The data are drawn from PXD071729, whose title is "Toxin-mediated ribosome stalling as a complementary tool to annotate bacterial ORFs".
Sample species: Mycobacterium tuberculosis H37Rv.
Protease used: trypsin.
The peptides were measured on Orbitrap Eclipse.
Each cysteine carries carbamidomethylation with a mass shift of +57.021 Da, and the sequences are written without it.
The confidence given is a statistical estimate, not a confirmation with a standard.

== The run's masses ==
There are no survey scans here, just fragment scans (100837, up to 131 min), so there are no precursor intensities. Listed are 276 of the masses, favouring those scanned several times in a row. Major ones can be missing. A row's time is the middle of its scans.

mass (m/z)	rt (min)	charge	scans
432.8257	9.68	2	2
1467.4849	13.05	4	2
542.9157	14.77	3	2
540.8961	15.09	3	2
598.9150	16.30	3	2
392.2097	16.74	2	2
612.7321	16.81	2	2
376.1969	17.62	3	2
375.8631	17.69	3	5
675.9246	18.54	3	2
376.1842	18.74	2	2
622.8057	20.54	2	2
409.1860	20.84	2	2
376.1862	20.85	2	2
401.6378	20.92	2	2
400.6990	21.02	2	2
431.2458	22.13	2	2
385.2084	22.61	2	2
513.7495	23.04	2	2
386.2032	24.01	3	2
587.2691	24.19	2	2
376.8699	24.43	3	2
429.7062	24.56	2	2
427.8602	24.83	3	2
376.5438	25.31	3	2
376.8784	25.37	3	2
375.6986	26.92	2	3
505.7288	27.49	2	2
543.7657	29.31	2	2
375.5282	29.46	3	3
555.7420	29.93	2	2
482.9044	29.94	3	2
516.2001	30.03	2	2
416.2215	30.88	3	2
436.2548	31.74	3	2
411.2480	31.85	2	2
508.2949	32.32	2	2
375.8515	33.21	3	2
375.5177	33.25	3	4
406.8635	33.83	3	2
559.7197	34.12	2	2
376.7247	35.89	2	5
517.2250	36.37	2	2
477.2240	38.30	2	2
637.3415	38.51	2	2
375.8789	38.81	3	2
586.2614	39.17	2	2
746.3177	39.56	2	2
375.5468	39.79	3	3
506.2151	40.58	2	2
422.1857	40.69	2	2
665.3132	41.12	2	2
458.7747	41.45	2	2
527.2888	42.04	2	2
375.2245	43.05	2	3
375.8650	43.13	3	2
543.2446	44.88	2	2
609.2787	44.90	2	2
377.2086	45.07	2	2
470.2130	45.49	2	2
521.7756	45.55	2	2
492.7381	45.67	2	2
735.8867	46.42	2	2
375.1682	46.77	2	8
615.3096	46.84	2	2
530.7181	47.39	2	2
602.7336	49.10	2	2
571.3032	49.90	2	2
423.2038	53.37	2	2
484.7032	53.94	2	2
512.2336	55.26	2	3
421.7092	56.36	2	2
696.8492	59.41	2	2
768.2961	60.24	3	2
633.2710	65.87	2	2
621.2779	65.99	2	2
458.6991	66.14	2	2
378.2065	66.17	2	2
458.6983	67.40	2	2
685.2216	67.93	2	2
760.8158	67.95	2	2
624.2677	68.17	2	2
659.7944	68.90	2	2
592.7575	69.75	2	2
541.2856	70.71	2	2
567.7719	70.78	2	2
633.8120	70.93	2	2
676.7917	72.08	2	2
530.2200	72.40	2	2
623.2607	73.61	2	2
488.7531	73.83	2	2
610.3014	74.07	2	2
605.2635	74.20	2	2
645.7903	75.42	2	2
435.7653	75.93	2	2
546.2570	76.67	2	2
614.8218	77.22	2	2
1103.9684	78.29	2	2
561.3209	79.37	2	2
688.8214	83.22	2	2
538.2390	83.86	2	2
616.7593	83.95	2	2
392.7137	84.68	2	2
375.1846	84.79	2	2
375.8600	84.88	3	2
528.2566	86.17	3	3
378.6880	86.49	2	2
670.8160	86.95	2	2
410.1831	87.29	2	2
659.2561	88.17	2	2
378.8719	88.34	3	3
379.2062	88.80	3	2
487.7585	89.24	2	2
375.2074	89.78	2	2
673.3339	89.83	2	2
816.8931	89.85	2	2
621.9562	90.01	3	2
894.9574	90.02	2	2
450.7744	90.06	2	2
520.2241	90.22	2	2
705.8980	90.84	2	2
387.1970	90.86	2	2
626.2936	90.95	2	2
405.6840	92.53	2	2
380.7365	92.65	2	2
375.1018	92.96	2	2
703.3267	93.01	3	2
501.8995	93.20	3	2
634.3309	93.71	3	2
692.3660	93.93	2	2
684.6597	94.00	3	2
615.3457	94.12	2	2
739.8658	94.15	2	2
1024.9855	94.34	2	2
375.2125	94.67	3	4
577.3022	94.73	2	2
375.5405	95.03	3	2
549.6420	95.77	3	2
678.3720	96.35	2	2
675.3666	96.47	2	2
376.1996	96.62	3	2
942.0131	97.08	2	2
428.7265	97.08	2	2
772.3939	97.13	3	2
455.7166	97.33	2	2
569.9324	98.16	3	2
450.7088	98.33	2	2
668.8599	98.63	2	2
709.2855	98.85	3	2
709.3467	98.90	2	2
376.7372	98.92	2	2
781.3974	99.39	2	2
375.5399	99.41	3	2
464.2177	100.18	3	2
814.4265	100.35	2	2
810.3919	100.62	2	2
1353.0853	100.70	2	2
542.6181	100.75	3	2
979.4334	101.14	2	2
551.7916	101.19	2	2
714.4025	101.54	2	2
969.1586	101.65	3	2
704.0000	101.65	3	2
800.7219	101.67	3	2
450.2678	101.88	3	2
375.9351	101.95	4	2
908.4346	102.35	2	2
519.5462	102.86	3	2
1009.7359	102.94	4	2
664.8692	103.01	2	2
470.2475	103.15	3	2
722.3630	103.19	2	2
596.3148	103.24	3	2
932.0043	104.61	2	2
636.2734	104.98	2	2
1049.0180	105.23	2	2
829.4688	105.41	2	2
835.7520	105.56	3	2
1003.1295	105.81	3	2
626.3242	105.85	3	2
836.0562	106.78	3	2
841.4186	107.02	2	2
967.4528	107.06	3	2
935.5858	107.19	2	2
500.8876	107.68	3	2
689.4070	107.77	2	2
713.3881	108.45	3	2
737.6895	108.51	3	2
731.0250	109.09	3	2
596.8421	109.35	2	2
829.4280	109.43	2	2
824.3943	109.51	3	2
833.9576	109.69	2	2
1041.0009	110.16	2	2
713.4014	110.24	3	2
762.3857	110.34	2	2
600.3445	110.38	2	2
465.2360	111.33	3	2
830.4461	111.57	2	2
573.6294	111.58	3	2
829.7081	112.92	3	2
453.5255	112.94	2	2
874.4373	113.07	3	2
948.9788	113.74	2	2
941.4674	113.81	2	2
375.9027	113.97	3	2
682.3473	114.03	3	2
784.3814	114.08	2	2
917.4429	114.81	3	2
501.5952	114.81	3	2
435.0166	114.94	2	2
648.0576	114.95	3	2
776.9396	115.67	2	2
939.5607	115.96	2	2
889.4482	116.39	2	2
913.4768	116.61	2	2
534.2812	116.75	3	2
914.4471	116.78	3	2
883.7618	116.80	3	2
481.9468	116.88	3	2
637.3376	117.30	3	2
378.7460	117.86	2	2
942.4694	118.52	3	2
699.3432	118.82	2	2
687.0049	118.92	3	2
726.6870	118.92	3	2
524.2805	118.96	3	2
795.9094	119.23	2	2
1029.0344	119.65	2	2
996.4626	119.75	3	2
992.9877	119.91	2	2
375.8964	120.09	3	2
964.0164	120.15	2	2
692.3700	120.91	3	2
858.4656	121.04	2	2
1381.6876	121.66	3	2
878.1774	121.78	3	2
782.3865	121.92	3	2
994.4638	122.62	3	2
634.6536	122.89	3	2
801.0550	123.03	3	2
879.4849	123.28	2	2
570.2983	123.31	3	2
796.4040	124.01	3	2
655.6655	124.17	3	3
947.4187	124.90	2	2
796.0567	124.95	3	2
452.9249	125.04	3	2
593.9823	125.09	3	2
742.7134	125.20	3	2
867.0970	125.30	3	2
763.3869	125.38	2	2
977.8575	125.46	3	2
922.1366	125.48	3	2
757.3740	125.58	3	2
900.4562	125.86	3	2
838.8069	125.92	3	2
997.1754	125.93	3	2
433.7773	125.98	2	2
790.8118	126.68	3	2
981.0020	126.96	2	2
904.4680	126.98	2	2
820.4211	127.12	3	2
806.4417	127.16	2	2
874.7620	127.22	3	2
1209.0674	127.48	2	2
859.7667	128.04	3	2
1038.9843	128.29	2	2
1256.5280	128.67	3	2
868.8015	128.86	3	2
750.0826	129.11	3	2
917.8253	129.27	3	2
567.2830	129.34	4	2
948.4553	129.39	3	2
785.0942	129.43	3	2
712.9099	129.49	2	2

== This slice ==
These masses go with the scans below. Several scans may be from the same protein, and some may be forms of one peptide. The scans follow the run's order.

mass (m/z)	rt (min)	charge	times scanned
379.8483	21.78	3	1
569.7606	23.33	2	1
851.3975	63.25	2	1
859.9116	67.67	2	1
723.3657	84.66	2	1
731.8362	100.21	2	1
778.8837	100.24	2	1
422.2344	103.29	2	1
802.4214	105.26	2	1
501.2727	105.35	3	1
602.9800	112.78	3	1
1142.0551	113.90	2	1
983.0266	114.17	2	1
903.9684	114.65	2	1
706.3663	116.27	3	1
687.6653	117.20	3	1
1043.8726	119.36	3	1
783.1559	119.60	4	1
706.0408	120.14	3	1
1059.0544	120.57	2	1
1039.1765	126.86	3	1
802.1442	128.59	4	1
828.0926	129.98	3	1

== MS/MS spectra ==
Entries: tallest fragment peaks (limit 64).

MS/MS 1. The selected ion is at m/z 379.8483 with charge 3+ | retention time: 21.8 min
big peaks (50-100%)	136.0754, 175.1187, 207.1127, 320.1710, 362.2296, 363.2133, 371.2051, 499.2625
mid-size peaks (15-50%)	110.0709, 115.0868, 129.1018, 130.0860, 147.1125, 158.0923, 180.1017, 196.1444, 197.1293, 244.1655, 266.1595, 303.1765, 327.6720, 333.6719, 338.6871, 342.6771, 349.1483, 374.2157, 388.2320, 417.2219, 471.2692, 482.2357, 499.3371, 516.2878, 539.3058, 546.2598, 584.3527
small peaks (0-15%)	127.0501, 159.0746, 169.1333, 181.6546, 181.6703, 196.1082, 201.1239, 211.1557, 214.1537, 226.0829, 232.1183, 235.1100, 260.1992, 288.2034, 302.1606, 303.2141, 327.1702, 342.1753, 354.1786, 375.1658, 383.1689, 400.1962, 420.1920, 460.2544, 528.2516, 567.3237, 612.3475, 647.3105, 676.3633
Candidate peptides:
1) AYNAATENQR | very strong
Interpreted peaks:
  136.0754 immonium Y
  158.0923 y1-NH3
  175.1187 y1
  207.1127 a2
  235.1100 b2
  303.1765 y2
  349.1483 b3
  400.1962 y3-NH3
  417.2219 y3
  420.1920 b4
  528.2516 y4-H2O
  546.2598 y4
  647.3105 y5

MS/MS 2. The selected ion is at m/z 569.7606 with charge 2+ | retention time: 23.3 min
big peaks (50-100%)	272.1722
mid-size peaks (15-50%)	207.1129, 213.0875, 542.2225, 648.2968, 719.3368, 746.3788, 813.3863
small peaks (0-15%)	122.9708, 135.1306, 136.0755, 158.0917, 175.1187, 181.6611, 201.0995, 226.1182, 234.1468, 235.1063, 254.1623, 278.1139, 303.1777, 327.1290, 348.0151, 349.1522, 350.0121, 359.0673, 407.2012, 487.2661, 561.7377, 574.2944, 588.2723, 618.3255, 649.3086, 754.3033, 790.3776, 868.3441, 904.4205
Relative to scan 1, the neutral mass is about 0.98 Da heavier. Shared peaks include that scan's b2, b3, y1 and y2. Shifted by that mass: scan 1's y5 to 648.2968.
Candidate peptides:
1) AYNAATEN(+0.98)QR | strong
Interpreted peaks:
  136.0755 immonium Y
  158.0917 y1-NH3
  175.1187 y1
  207.1129 a2
  235.1063 b2
  303.1777 y2
  349.1522 b3
  648.2968 y5
  719.3368 y6
  790.3776 y7
  904.4205 y8

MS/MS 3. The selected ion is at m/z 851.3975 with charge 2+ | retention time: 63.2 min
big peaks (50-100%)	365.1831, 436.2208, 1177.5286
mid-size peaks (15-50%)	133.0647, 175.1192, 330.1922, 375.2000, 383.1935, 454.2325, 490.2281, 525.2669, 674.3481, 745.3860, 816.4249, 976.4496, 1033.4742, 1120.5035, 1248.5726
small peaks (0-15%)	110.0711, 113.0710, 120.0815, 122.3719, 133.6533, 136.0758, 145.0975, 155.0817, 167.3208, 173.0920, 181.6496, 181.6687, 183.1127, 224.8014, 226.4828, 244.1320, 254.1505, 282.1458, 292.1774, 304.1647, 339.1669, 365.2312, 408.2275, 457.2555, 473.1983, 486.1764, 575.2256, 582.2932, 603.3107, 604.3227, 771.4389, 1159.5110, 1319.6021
Candidate peptides:
1) (-17.03)-QAVTAAGSGCAAAIDAER | very strong
Interpreted peaks:
  145.0975 TA-CO internal
  155.0817 a2
  173.0920 TA internal
  175.1192 y1
  244.1320 TAA internal
  254.1505 a3
  282.1458 b3
  304.1647 y2
  365.1831 b4-H2O
  375.2000 y3
  383.1935 b4
  436.2208 b5-H2O
  454.2325 b5
  473.1983 y4-NH3
  490.2281 y4
  525.2669 b6
  582.2932 b7
  603.3107 y5
  674.3481 y6
  745.3860 y7
  816.4249 y8
  976.4496 y9
  1033.4742 y10
  1120.5035 y11
  1159.5110 y12-H2O
  1177.5286 y12
  1248.5726 y13
  1319.6021 y14

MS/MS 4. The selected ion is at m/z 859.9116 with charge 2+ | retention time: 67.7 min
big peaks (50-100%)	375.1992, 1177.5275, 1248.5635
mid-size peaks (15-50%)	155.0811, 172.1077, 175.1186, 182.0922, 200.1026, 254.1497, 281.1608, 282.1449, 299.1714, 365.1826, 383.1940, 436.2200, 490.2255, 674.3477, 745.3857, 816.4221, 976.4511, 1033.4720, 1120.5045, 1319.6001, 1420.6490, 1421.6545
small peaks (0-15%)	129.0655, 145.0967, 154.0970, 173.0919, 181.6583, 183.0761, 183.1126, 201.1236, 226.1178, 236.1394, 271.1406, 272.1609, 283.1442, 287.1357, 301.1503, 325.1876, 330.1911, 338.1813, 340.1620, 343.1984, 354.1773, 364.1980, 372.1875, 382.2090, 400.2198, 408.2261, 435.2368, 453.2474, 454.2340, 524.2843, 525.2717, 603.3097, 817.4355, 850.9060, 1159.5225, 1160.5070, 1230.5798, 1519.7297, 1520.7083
Relative to scan 3, the neutral mass is about 17.03 Da heavier. The peaks in common include that scan's y7, y8, y9, y10, y11, y12, y13 and y14. Moved by the same mass: scan 3's b3 to 299.1714, b4 to 400.2198.
Candidate peptides:
1) QAVTAAGSGCAAAIDAER | very strong
Interpreted peaks:
  129.0655 AG internal
  145.0967 TA-CO internal
  155.0811 TA-H2O internal
  172.1077 a2
  173.0919 TA internal
  175.1186 y1
  182.0922 b2-H2O
  183.0761 b2-NH3
  183.1126 VT-H2O internal
  200.1026 b2
  201.1236 VT internal
  254.1497 AVT-H2O internal
  272.1609 AVT internal
  281.1608 b3-H2O
  282.1449 b3-NH3
  287.1357 y2-NH3
  299.1714 b3
  301.1503 TAAG internal
  343.1984 AVTA internal
  375.1992 y3
  382.2090 b4-H2O
  383.1940 b4-NH3
  400.2198 b4
  453.2474 b5-H2O
  454.2340 b5-NH3
  490.2255 y4
  524.2843 b6-H2O
  525.2717 b6-NH3
  603.3097 y5
  674.3477 y6
  745.3857 y7
  816.4221 y8
  850.9060 p-H2O++
  976.4511 y9
  1033.4720 y10
  1120.5045 y11
  1159.5225 y12-H2O
  1160.5070 y12-NH3
  1177.5275 y12
  1248.5635 y13
  1319.6001 y14
  1420.6490 y15
  1421.6545 y15 13C
  1519.7297 y16

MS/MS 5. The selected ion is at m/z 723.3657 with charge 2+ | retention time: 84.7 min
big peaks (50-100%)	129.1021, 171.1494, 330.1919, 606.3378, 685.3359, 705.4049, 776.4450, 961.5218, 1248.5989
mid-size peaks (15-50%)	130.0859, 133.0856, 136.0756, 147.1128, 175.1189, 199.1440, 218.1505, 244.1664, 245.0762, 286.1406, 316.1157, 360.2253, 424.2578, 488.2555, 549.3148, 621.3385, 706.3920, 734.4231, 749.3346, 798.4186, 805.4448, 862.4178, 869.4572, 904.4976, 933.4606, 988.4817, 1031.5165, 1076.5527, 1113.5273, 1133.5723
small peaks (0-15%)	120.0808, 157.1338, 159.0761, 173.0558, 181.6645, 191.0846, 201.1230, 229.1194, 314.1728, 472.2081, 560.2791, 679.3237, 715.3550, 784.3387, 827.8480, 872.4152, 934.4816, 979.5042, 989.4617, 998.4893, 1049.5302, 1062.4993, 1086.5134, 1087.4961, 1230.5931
Candidate peptides:
1) KTDLNANDVDAAAK | strong
Interpreted peaks:
  129.1021 y1-H2O
  130.0859 y1-NH3
  147.1128 y1
  201.1230 y2-NH3
  218.1505 y2
  360.2253 y4
  872.4152 b8
  988.4817 y10
  1086.5134 b10
Apparently also in the isolation window: VVDGDGQAVGGAFVR [z=2] - y1 175.1189, b2 199.1440, b3 314.1728, y5 549.3148, y6 606.3378, y7 705.4049, y8 776.4450, y9 904.4976, y10 961.5218, y11 1076.5527, y12 1133.5723, y13 1248.5989

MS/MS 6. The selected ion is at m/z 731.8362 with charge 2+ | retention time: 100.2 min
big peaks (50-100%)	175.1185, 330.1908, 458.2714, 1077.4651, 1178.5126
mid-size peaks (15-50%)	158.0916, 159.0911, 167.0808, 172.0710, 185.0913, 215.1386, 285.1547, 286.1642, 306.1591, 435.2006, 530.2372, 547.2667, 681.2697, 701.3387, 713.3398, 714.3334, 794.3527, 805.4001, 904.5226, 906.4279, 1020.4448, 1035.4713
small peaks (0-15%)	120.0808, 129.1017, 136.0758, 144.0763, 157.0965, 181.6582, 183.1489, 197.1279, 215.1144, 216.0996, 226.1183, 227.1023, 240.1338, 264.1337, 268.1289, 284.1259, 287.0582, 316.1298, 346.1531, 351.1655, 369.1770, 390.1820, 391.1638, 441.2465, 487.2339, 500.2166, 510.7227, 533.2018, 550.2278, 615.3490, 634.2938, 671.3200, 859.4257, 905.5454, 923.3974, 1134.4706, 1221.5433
Candidate peptides:
1) NGITGPELMDEMR | very strong
Interpreted peaks:
  144.0763 a2
  158.0916 y1-NH3
  172.0710 b2
  175.1185 y1
  197.1279 IT-H2O internal
  215.1386 IT internal
  227.1023 PE internal
  268.1289 b3-NH3
  284.1259 GPE internal
  285.1547 b3
  306.1591 y2
  369.1770 b4-NH3
  435.2006 y3
  510.7227 y8++
  530.2372 y9-H2O++
  533.2018 y4-NH3
  550.2278 y4
  681.2697 y5
  794.3527 y6
  923.3974 y7
  1020.4448 y8
  1077.4651 y9
  1178.5126 y10

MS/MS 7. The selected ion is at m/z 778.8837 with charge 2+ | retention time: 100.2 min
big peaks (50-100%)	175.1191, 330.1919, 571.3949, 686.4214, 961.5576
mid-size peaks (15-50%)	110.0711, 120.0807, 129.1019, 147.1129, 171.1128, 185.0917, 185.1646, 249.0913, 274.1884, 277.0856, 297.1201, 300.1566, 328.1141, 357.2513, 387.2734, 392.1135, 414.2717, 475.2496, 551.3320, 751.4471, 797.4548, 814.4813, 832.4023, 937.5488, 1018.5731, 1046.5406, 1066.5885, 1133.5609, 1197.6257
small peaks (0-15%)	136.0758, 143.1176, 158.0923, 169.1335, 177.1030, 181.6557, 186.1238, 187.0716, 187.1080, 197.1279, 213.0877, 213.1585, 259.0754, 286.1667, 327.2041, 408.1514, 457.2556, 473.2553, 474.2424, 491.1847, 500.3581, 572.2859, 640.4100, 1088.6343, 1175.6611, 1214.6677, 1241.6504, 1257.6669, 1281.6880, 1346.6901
Candidate peptides:
1) M(+15.99)EDVESVSLHGPLK | very strong
Interpreted peaks:
  110.0711 immonium H
  129.1019 y1-H2O
  147.1129 y1
  213.0877 b2-CH4SO
  249.0913 a2
  259.0754 b2-H2O
  277.0856 b2
  328.1141 b3-CH4SO
  357.2513 y3
  392.1135 b3
  414.2717 y4
  491.1847 b4
  551.3320 y5
  751.4471 y7
  937.5488 y9
  1066.5885 y10

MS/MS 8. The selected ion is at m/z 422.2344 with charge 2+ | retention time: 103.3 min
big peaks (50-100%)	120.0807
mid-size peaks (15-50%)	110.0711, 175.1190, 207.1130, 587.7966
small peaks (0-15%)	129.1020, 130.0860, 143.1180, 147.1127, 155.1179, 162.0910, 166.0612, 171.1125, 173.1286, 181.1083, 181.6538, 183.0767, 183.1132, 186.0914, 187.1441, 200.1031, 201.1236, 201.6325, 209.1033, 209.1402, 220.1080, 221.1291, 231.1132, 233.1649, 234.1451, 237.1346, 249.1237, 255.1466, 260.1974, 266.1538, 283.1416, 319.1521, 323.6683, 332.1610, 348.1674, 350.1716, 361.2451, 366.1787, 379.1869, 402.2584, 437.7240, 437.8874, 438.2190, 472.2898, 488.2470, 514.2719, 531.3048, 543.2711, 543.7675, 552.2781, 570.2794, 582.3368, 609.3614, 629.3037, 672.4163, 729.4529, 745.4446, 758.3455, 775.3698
Candidate peptides:
1) SFTFTLK | strong
Interpreted peaks:
  120.0807 immonium F
  129.1020 y1-H2O
  130.0860 y1-NH3
  147.1127 y1
  207.1130 a2
  260.1974 y2
  332.1610 TFT-H2O internal
  350.1716 TFT internal
  361.2451 y3
  609.3614 y5

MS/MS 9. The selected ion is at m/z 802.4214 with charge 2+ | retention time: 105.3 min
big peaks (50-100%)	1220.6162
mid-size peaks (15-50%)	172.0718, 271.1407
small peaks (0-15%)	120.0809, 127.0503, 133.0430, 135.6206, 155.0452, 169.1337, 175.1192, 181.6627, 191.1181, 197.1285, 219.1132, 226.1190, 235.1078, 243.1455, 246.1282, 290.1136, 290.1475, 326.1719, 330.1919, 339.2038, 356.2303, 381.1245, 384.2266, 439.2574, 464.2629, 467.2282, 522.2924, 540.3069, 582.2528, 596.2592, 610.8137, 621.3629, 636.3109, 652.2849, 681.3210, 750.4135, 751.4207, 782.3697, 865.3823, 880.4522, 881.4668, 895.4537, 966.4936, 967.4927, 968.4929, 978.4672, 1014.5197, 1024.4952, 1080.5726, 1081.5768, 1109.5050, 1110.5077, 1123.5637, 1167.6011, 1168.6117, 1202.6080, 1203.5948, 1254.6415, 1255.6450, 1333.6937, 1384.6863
Candidate peptides:
1) GNVIPVEITVYEDR | very strong
Interpreted peaks:
  155.0452 b2-NH3
  169.1337 PV-CO internal
  172.0718 b2
  175.1192 y1
  197.1285 PV internal
  243.1455 a3
  271.1407 b3
  290.1475 y2
  326.1719 PVE internal
  356.2303 a4
  384.2266 b4
  439.2574 IPVE internal
  540.3069 PVEIT internal
  582.2528 y4
  610.8137 y10++
  681.3210 y5
  782.3697 y6
  895.4537 y7
  1024.4952 y8
  1123.5637 y9
  1202.6080 y10-H2O
  1203.5948 y10-NH3
  1220.6162 y10
  1333.6937 y11
Apparently also in the isolation window: GYCLMIGGDGDAFAR [z=2] - b3 381.1245, y4 464.2629, y6 636.3109, y9 865.3823, y10 978.4672, y11 1109.5050

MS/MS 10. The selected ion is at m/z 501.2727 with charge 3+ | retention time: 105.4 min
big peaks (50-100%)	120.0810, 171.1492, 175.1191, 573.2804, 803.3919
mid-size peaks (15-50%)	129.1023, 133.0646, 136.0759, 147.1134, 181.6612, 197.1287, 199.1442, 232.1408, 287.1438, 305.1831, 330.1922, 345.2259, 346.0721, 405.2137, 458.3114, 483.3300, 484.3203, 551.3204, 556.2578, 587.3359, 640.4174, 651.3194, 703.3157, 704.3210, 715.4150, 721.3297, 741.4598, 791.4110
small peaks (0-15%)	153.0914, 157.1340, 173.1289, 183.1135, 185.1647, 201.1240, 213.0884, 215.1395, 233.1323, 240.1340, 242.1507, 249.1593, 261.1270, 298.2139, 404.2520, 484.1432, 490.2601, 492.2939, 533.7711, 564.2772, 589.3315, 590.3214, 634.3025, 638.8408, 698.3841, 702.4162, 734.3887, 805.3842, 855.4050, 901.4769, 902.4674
Candidate peptides:
1) YLQVPGEQELLGR | very strong
Interpreted peaks:
  136.0759 immonium Y
  175.1191 y1
  232.1408 y2
  249.1593 a2
  345.2259 y3
  405.2137 b3
  458.3114 y4
  698.3841 y6-NH3
  715.4150 y6
  901.4769 y8

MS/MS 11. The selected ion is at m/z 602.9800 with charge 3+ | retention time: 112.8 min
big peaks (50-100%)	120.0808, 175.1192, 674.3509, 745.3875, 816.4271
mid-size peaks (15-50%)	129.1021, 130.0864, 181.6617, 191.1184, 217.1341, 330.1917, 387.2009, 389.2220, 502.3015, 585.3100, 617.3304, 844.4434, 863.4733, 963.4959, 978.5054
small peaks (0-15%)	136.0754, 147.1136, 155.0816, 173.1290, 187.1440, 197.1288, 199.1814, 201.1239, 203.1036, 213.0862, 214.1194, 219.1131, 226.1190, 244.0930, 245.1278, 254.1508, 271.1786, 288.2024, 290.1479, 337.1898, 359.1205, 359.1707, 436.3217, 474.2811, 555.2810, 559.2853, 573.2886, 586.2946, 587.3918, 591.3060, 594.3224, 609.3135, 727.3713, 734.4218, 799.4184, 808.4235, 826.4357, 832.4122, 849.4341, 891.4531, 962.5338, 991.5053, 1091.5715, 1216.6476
Candidate peptides:
1) TTSTSLPGVFAAGDLVDR | very strong
Interpreted peaks:
  120.0808 immonium F
  155.0816 PG internal
  173.1290 SL-CO internal
  175.1192 y1
  191.1184 FA-CO internal
  201.1239 SL internal
  203.1036 b2
  219.1131 FA internal
  244.0930 AGD internal
  254.1508 PGV internal
  290.1479 y2
  389.2220 y3
  502.3015 y4
  573.2886 b6-H2O
  591.3060 b6
  617.3304 y5
  674.3509 y6
  727.3713 b8-H2O
  745.3875 b8
  816.4271 y8
  826.4357 b9-H2O
  844.4434 b9
  963.4959 y9
  991.5053 b10
  1216.6476 y12

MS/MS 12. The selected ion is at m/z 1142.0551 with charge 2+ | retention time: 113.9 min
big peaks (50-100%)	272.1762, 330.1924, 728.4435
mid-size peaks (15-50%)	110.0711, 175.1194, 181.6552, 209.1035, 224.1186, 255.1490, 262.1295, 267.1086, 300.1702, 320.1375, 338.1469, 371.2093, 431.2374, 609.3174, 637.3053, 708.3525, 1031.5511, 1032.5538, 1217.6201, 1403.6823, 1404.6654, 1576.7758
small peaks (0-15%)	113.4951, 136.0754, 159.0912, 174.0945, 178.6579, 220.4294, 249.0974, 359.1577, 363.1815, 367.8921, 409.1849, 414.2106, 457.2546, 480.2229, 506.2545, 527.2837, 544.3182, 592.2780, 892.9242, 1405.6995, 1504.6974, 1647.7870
Candidate peptides:
1) WLAEHAATGEADSTDALIGAQR | very strong
Interpreted peaks:
  110.0711 immonium H
  159.0912 immonium W
  175.1194 y1
  209.1035 HA internal
  249.0974 EH-H2O internal
  267.1086 EH internal
  272.1762 a2
  300.1702 b2
  320.1375 AEH-H2O internal
  338.1469 AEH internal
  359.1577 ATGE internal
  371.2093 b3
  409.1849 AEHA internal
  414.2106 y4-NH3
  431.2374 y4
  527.2837 y5-NH3
  544.3182 y5
  609.3174 y12++
  637.3053 b5
  708.3525 b6
  728.4435 y7
  1031.5511 y10
  1032.5538 y10 13C
  1217.6201 y12
  1403.6823 y14
  1504.6974 y15

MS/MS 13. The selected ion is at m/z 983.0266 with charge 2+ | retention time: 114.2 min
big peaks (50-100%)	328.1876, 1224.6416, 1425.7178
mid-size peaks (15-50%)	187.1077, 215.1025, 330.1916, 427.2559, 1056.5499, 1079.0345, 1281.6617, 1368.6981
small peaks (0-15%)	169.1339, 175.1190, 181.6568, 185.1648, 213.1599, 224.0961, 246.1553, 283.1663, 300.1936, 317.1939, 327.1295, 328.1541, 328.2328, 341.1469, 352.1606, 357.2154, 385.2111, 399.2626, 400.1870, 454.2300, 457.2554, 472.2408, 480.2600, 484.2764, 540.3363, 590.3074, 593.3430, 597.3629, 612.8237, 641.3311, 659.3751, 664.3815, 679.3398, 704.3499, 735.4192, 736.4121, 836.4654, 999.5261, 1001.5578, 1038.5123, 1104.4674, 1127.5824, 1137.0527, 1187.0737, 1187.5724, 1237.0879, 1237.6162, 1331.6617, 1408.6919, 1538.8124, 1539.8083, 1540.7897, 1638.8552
Candidate peptides:
1) DVIVIGSGPAGYTAALYAAR | very strong
Interpreted peaks:
  175.1190 y1
  185.1648 VI-CO internal
  187.1077 a2
  213.1599 VI internal
  215.1025 b2
  246.1553 y2
  300.1936 a3
  317.1939 y3
  328.1876 b3
  357.2154 VIGS internal
  399.2626 a4
  427.2559 b4
  480.2600 y4
  540.3363 b5
  593.3430 y5
  597.3629 b6
  612.8237 y12++
  641.3311 y13++
  664.3815 y6
  704.3499 y15-H2O++
  735.4192 y7
  836.4654 y8
  999.5261 y9
  1056.5499 y10
  1127.5824 y11
  1224.6416 y12
  1281.6617 y13
  1368.6981 y14
  1408.6919 y15-NH3
  1425.7178 y15
  1538.8124 y16
  1539.8083 y16 13C

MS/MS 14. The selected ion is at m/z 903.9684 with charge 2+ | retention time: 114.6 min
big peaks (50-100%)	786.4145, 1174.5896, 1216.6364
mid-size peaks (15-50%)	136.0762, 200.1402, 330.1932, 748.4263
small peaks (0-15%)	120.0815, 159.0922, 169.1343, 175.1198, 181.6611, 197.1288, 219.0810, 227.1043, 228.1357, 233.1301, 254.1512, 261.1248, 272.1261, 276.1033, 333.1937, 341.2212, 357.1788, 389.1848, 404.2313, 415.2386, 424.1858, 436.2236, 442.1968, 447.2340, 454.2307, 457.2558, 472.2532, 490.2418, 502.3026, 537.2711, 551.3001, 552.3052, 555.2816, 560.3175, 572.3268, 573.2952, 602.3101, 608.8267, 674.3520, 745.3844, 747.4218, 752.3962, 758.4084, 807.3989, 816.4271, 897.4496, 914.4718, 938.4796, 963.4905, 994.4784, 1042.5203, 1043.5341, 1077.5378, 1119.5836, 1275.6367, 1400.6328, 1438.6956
Same neutral mass as scan 11, at another charge, but 2 min later. Shared peaks include that scan's b8, y1, y4, y6, y8, y9 and y12.
Candidate peptides:
1) TTSTSLPGVFAAGDLVDR | strong
Interpreted peaks:
  120.0815 immonium F
  175.1198 y1
  254.1512 PGV internal
  272.1261 b3-H2O
  357.1788 AGDL internal
  502.3026 y4
  551.3001 y11-H2O++
  573.2952 b6-H2O
  608.8267 y12++
  674.3520 y6
  745.3844 b8
  816.4271 y8
  963.4905 y9
  1119.5836 y11
  1216.6364 y12
Apparently also in the isolation window: NIIENPAWYTAYTPYQPEISQGR [z=3] - b2 228.1357, b3 341.2212, y4 447.2340, y5 560.3175, b7 752.3962, y7 786.4145, y8 914.4718, b8 938.4796, y9 1077.5378, y10 1174.5896, y11 1275.6367

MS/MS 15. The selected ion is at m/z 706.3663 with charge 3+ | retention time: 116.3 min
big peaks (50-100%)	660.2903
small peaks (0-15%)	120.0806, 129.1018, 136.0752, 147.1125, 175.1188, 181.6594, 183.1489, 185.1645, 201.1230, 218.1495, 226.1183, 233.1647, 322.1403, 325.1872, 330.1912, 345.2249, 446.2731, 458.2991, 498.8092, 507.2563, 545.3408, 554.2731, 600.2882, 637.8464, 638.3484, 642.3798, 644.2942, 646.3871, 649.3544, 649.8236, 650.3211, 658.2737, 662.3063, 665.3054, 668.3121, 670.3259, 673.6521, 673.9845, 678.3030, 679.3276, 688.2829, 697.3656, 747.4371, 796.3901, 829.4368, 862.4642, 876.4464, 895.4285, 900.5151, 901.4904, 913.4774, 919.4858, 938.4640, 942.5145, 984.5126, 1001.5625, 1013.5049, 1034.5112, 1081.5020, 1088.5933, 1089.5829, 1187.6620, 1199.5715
Candidate peptides:
1) FLTN(+0.98)HTVVAVDGDTTVTGLR | strong
Interpreted peaks:
  120.0806 immonium F
  175.1188 y1
  233.1647 a2
  345.2249 y3
  446.2731 y4
  545.3408 y5
  646.3871 y6
  747.4371 y7
  862.4642 y8
  913.4774 b8
  919.4858 y9
  984.5126 b9
  1034.5112 y10

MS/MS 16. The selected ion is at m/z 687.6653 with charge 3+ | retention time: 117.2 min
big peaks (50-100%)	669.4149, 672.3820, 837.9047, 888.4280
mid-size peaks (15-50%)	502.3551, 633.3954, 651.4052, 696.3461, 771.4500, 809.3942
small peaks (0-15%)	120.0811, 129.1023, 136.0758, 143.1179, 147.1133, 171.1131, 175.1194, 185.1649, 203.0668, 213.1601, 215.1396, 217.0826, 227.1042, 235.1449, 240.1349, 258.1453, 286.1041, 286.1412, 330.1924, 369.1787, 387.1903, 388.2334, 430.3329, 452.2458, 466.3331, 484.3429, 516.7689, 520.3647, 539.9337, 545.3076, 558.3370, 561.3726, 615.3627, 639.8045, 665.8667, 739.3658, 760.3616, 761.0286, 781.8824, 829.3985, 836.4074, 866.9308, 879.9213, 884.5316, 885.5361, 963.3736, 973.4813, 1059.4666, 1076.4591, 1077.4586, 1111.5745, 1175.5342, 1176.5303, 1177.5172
Candidate peptides:
1) N(+0.98)GITGPELMDEMREQALR | very strong
Interpreted peaks:
  175.1194 y1
  258.1453 a3
  286.1412 b3
  369.1787 b4-H2O
  387.1903 b4
  452.2458 y7++
  516.7689 y8++
  639.8045 y10++
  696.3461 y11++
  809.3942 y13++
  829.3985 y14-NH3++
  837.9047 y14++
  879.9213 y15-NH3++
  888.4280 y15++
  973.4813 y17++

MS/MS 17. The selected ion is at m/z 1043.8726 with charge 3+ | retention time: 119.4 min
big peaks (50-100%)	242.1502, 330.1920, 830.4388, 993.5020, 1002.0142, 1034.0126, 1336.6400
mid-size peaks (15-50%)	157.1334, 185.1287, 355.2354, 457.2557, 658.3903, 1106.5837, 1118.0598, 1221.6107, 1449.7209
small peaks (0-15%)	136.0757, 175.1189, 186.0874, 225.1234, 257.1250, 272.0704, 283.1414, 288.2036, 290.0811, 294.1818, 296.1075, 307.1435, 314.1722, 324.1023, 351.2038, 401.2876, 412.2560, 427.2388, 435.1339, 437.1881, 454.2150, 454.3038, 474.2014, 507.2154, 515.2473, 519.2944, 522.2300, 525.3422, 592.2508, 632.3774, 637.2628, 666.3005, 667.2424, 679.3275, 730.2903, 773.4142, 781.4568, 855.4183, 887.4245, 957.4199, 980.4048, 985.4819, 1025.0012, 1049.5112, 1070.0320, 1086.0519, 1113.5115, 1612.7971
Candidate peptides:
1) LQIVAGQANPAPPVGPALGQHGVNIM(+15.99)EFCK | strong
Interpreted peaks:
  225.1234 b2-NH3
  242.1502 b2
  257.1250 AGQ internal
  283.1414 ANP internal
  294.1818 PPV internal
  307.1435 y2
  351.2038 PPVG internal
  355.2354 b3
  412.2560 QIVA internal
  437.1881 y3-NH3
  454.2150 y3
  454.3038 b4
  519.2944 PAPPVG internal
  525.3422 b5
  730.2903 y5
  781.4568 b8
  887.4245 y16++
  957.4199 y7
  985.4819 y18++
  1002.0142 y19-CH4SO++
  1025.0012 y19-H2O++
  1034.0126 y19++
  1049.5112 y9-CH4SO
  1086.0519 y21-CH4SO++
  1113.5115 y9
  1118.0598 y21++
Apparently also in the isolation window: ALECYLDDIYGDQEILR [z=2] - y1 175.1189, b2 185.1287, y2 288.2036, b3 314.1722, y3 401.2876, b4 474.2014, b5 637.2628, y5 658.3903, y6 773.4142, y7 830.4388, b8 980.4048, y8 993.5020, y9 1106.5837, y10 1221.6107, y11 1336.6400, y12 1449.7209, y13 1612.7971

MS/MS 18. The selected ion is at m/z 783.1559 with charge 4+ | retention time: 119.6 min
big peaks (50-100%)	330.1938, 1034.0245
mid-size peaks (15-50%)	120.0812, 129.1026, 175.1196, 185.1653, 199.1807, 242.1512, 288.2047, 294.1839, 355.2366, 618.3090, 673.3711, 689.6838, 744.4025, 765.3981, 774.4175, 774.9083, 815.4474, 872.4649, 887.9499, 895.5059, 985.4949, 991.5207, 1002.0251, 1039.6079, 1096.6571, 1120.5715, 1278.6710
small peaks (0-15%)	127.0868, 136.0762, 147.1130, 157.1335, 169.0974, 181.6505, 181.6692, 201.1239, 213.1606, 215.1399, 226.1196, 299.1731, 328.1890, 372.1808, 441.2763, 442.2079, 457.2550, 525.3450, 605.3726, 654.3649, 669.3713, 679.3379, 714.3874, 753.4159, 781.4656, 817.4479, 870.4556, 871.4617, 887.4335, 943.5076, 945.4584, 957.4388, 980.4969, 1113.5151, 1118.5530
Same neutral mass as scan 17, in a different charge state and at about the same time. The peaks in common include that scan's b3, b5, b8, y7, y9, y16++, y18++ and y19++.
Candidate peptides:
1) LQIVAGQANPAPPVGPALGQHGVNIM(+15.99)EFCK | strong
Interpreted peaks:
  120.0812 immonium F
  129.1026 y1-H2O
  147.1130 y1
  226.1196 GPA internal
  242.1512 b2
  294.1839 PPV internal
  299.1731 LGQ internal
  355.2366 b3
  525.3450 b5
  689.6838 y19+++
  781.4656 b8
  887.4335 y16++
  895.5059 b9
  957.4388 y7
  985.4949 y18++
  1002.0251 y19-CH4SO++
  1034.0245 y19++
  1113.5151 y9

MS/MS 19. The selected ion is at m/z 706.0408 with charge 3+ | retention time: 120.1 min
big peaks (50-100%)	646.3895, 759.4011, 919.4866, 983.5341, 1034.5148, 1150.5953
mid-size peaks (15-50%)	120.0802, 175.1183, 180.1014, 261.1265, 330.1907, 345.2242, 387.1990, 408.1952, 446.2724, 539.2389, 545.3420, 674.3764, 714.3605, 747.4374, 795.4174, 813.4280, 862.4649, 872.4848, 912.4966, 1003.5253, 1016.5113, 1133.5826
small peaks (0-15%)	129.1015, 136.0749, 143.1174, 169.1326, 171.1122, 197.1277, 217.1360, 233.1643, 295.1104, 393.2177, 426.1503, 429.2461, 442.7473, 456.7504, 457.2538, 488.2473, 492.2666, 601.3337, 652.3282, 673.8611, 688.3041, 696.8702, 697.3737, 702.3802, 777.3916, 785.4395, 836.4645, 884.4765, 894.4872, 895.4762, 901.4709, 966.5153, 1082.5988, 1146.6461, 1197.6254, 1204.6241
Relative to scan 15, the neutral mass is about 0.98 Da lighter. Recurring here: that scan's y3, y4, y5, y6, y7, y8, y9 and y10. Shifted by that mass: scan 15's b8 to 912.4966, b9 to 983.5341.
Candidate peptides:
1) FLTNHTVVAVDGDTTVTGLR | very strong
Interpreted peaks:
  120.0802 immonium F
  143.1174 VA-CO internal
  171.1122 VA internal
  175.1183 y1
  233.1643 a2
  345.2242 y3
  429.2461 y4-NH3
  446.2724 y4
  456.7504 b8++
  492.2666 b9++
  545.3420 y5
  646.3895 y6
  714.3605 b6
  747.4374 y7
  777.3916 b15-H2O++
  795.4174 b7-H2O
  813.4280 b7
  862.4649 y8
  894.4872 b8-H2O
  895.4762 b8-NH3
  901.4709 y9-H2O
  912.4966 b8
  919.4866 y9
  966.5153 b9-NH3
  983.5341 b9
  1016.5113 y10-H2O
  1034.5148 y10
  1082.5988 b10
  1133.5826 y11
  1197.6254 b11
  1204.6241 y12
Apparently also in the isolation window: IM(+15.99)FMIGTLTPDR [z=2] - b2 261.1265, y3 387.1990, b3 408.1952, y4 488.2473, b4 539.2389, y5 601.3337, y6 702.3802, y7 759.4011, y8 872.4848, y9 1003.5253, y10 1150.5953

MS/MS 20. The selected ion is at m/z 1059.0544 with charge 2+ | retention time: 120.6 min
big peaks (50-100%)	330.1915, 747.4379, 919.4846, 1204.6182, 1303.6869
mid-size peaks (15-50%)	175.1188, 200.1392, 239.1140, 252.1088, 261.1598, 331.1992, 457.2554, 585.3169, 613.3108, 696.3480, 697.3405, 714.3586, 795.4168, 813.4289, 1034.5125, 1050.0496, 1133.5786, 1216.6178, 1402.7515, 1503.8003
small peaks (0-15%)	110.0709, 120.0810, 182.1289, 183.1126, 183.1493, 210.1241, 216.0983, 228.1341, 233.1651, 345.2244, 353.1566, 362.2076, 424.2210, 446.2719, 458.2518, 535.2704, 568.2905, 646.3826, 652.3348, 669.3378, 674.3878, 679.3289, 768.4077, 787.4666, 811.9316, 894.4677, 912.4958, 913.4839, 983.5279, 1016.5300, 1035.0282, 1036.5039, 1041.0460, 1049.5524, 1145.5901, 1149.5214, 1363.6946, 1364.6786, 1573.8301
Candidate peptides:
1) FLTNHTVVAVDGDTTVTGLR at M+1 | very strong
Interpreted peaks:
  110.0709 immonium H
  120.0810 immonium F
  175.1188 y1
  216.0983 TN internal
  233.1651 a2
  239.1140 HT internal
  252.1088 NH internal
  261.1598 b2
  345.2244 y3
  353.1566 TNH internal
  362.2076 b3
  446.2719 y4
  585.3169 a5
  613.3108 b5
  646.3826 y6
  696.3480 b6-H2O
  714.3586 b6
  747.4379 y7
  795.4168 b7-H2O
  811.9316 y16-H2O++
  813.4289 b7
  912.4958 b8
  919.4846 y9
  983.5279 b9
  1034.5125 y10
  1049.5524 p-H2O++
  1050.0496 p-NH3++
  1133.5786 y11
  1204.6182 y12
  1303.6869 y13
  1402.7515 y14
  1503.8003 y15

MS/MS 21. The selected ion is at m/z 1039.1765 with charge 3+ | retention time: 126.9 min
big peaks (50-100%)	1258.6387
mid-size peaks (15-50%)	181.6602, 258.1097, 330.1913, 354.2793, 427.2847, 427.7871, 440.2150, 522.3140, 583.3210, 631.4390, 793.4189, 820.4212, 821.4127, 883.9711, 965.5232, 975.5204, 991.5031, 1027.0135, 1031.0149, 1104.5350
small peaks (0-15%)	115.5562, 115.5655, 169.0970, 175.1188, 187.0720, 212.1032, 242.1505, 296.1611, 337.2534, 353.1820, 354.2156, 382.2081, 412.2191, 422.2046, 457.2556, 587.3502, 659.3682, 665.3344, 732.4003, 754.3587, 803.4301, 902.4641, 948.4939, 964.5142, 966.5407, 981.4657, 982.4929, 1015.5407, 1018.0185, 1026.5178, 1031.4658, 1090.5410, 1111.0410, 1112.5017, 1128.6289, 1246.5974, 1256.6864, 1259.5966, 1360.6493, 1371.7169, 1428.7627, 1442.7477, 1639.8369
Candidate peptides: unknown
Several fragments fit a peptide of similar m/z: ALQPGGLADQLLAEDGLIER [z=2] - y1 175.1188, y5 587.3502, y8 902.4641, y9 1015.5407, y10 1128.6289, y11 1256.6864, y12 1371.7169, y13 1442.7477

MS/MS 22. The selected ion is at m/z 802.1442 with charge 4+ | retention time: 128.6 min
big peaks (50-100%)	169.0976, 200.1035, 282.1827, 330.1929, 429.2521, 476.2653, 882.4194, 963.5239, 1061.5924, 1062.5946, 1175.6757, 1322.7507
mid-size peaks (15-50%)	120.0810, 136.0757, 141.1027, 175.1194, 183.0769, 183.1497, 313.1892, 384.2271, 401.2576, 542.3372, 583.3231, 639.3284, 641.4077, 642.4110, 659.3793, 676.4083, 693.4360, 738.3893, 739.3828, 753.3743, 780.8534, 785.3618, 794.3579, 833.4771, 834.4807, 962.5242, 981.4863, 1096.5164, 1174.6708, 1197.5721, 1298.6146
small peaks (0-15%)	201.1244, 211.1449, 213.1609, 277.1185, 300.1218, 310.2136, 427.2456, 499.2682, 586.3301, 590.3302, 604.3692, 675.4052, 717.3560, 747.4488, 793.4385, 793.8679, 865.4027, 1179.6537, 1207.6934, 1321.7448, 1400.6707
Candidate peptides:
1) AQLAPLVFEGTSFGGALM(+15.99)TTTDVENYPGFR | strong
Interpreted peaks:
  120.0810 immonium F
  136.0757 immonium Y
  175.1194 y1
  183.0769 b2-NH3
  200.1035 b2
  282.1827 LAP internal
  310.2136 PLV internal
  313.1892 b3
  384.2271 b4
  476.2653 y4
  586.3301 PLVFE internal
  639.3284 y5
  676.4083 b7-NH3
  693.4360 b7
  753.3743 y6
  882.4194 y7
  981.4863 y8
  1096.5164 y9
  1197.5721 y10
  1298.6146 y11

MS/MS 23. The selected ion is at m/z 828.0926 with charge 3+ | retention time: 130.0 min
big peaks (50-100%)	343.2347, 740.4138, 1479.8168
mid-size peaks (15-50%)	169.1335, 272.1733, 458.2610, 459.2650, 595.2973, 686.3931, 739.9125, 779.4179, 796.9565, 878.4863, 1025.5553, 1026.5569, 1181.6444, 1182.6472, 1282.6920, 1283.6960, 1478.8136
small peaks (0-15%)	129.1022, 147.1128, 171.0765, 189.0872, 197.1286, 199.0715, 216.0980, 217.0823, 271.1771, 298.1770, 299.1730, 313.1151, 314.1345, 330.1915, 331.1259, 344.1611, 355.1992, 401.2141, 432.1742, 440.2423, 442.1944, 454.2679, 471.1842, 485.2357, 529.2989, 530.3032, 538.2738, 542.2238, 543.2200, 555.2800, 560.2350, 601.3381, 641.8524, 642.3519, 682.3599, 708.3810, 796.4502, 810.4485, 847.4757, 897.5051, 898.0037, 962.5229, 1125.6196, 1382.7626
Candidate peptides:
1) DTNTGAETTLPVTGVFVAIGHEPR | very strong
Interpreted peaks:
  189.0872 a2
  199.0715 b2-H2O
  217.0823 b2
  272.1733 y2
  298.1770 PVT internal
  313.1151 b3-H2O
  331.1259 b3
  355.1992 PVTG internal
  401.2141 y3
  432.1742 b4
  454.2679 PVTGV internal
  471.1842 b5-H2O
  538.2738 y4
  542.2238 b6-H2O
  560.2350 b6
  595.2973 y5
  601.3381 PVTGVF internal
  641.8524 y12++
  708.3810 y6
  739.9125 y14++
  779.4179 y7
  796.4502 y15++
  878.4863 y8
  897.5051 y17++
  1025.5553 y9
  1026.5569 y9 13C
  1181.6444 y11
  1182.6472 y11 13C
  1282.6920 y12
  1283.6960 y12 13C
  1478.8136 y14

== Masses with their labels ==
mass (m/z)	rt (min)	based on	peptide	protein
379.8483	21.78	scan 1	AYNAATENQR	rplK
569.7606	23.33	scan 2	AYNAATEN(+0.98)QR	rplK
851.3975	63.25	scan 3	(-17.03)-QAVTAAGSGCAAAIDAER	trxB
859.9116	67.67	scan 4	QAVTAAGSGCAAAIDAER	trxB
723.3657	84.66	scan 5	KTDLNANDVDAAAK	rplK
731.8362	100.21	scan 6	NGITGPELMDEMR	trxB
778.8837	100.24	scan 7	M(+15.99)EDVESVSLHGPLK	trxB
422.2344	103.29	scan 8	SFTFTLK	rplK
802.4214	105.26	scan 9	GNVIPVEITVYEDR	rplK
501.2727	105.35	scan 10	YLQVPGEQELLGR	trxB
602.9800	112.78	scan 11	TTSTSLPGVFAAGDLVDR	trxB
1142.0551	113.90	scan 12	WLAEHAATGEADSTDALIGAQR	trxB
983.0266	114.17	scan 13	DVIVIGSGPAGYTAALYAAR	trxB
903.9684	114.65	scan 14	TTSTSLPGVFAAGDLVDR	trxB
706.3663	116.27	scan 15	FLTN(+0.98)HTVVAVDGDTTVTGLR	trxB
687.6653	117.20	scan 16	N(+0.98)GITGPELMDEMREQALR	trxB
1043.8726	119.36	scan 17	LQIVAGQANPAPPVGPALGQHGVNIM(+15.99)EFCK	rplK
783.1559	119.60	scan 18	LQIVAGQANPAPPVGPALGQHGVNIM(+15.99)EFCK	rplK
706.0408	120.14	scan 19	FLTNHTVVAVDGDTTVTGLR	trxB
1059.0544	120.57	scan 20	FLTNHTVVAVDGDTTVTGLR at M+1	trxB
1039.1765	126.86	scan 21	unassigned	-
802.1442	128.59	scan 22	AQLAPLVFEGTSFGGALM(+15.99)TTTDVENYPGFR	trxB
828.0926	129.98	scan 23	DTNTGAETTLPVTGVFVAIGHEPR	trxB

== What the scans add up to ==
- Scans 1, 2, 5, 8, 9, 17 and 18: 5 peptides of Large ribosomal subunit protein uL11 (rplK, P9WHE5). These scans cover residues 13-73 and 115-128 of its 142 residues.
- Scans 3, 4, 6, 7, 10, 11, 12, 13, 14, 15, 16, 19, 20, 22 and 23: 11 peptides of Thioredoxin reductase (trxB, P9WHH1). These scans cover residues 16-83, 90-103, 128-140, 208-227, 230-253, 275-292 and 296-335 of its 335 residues.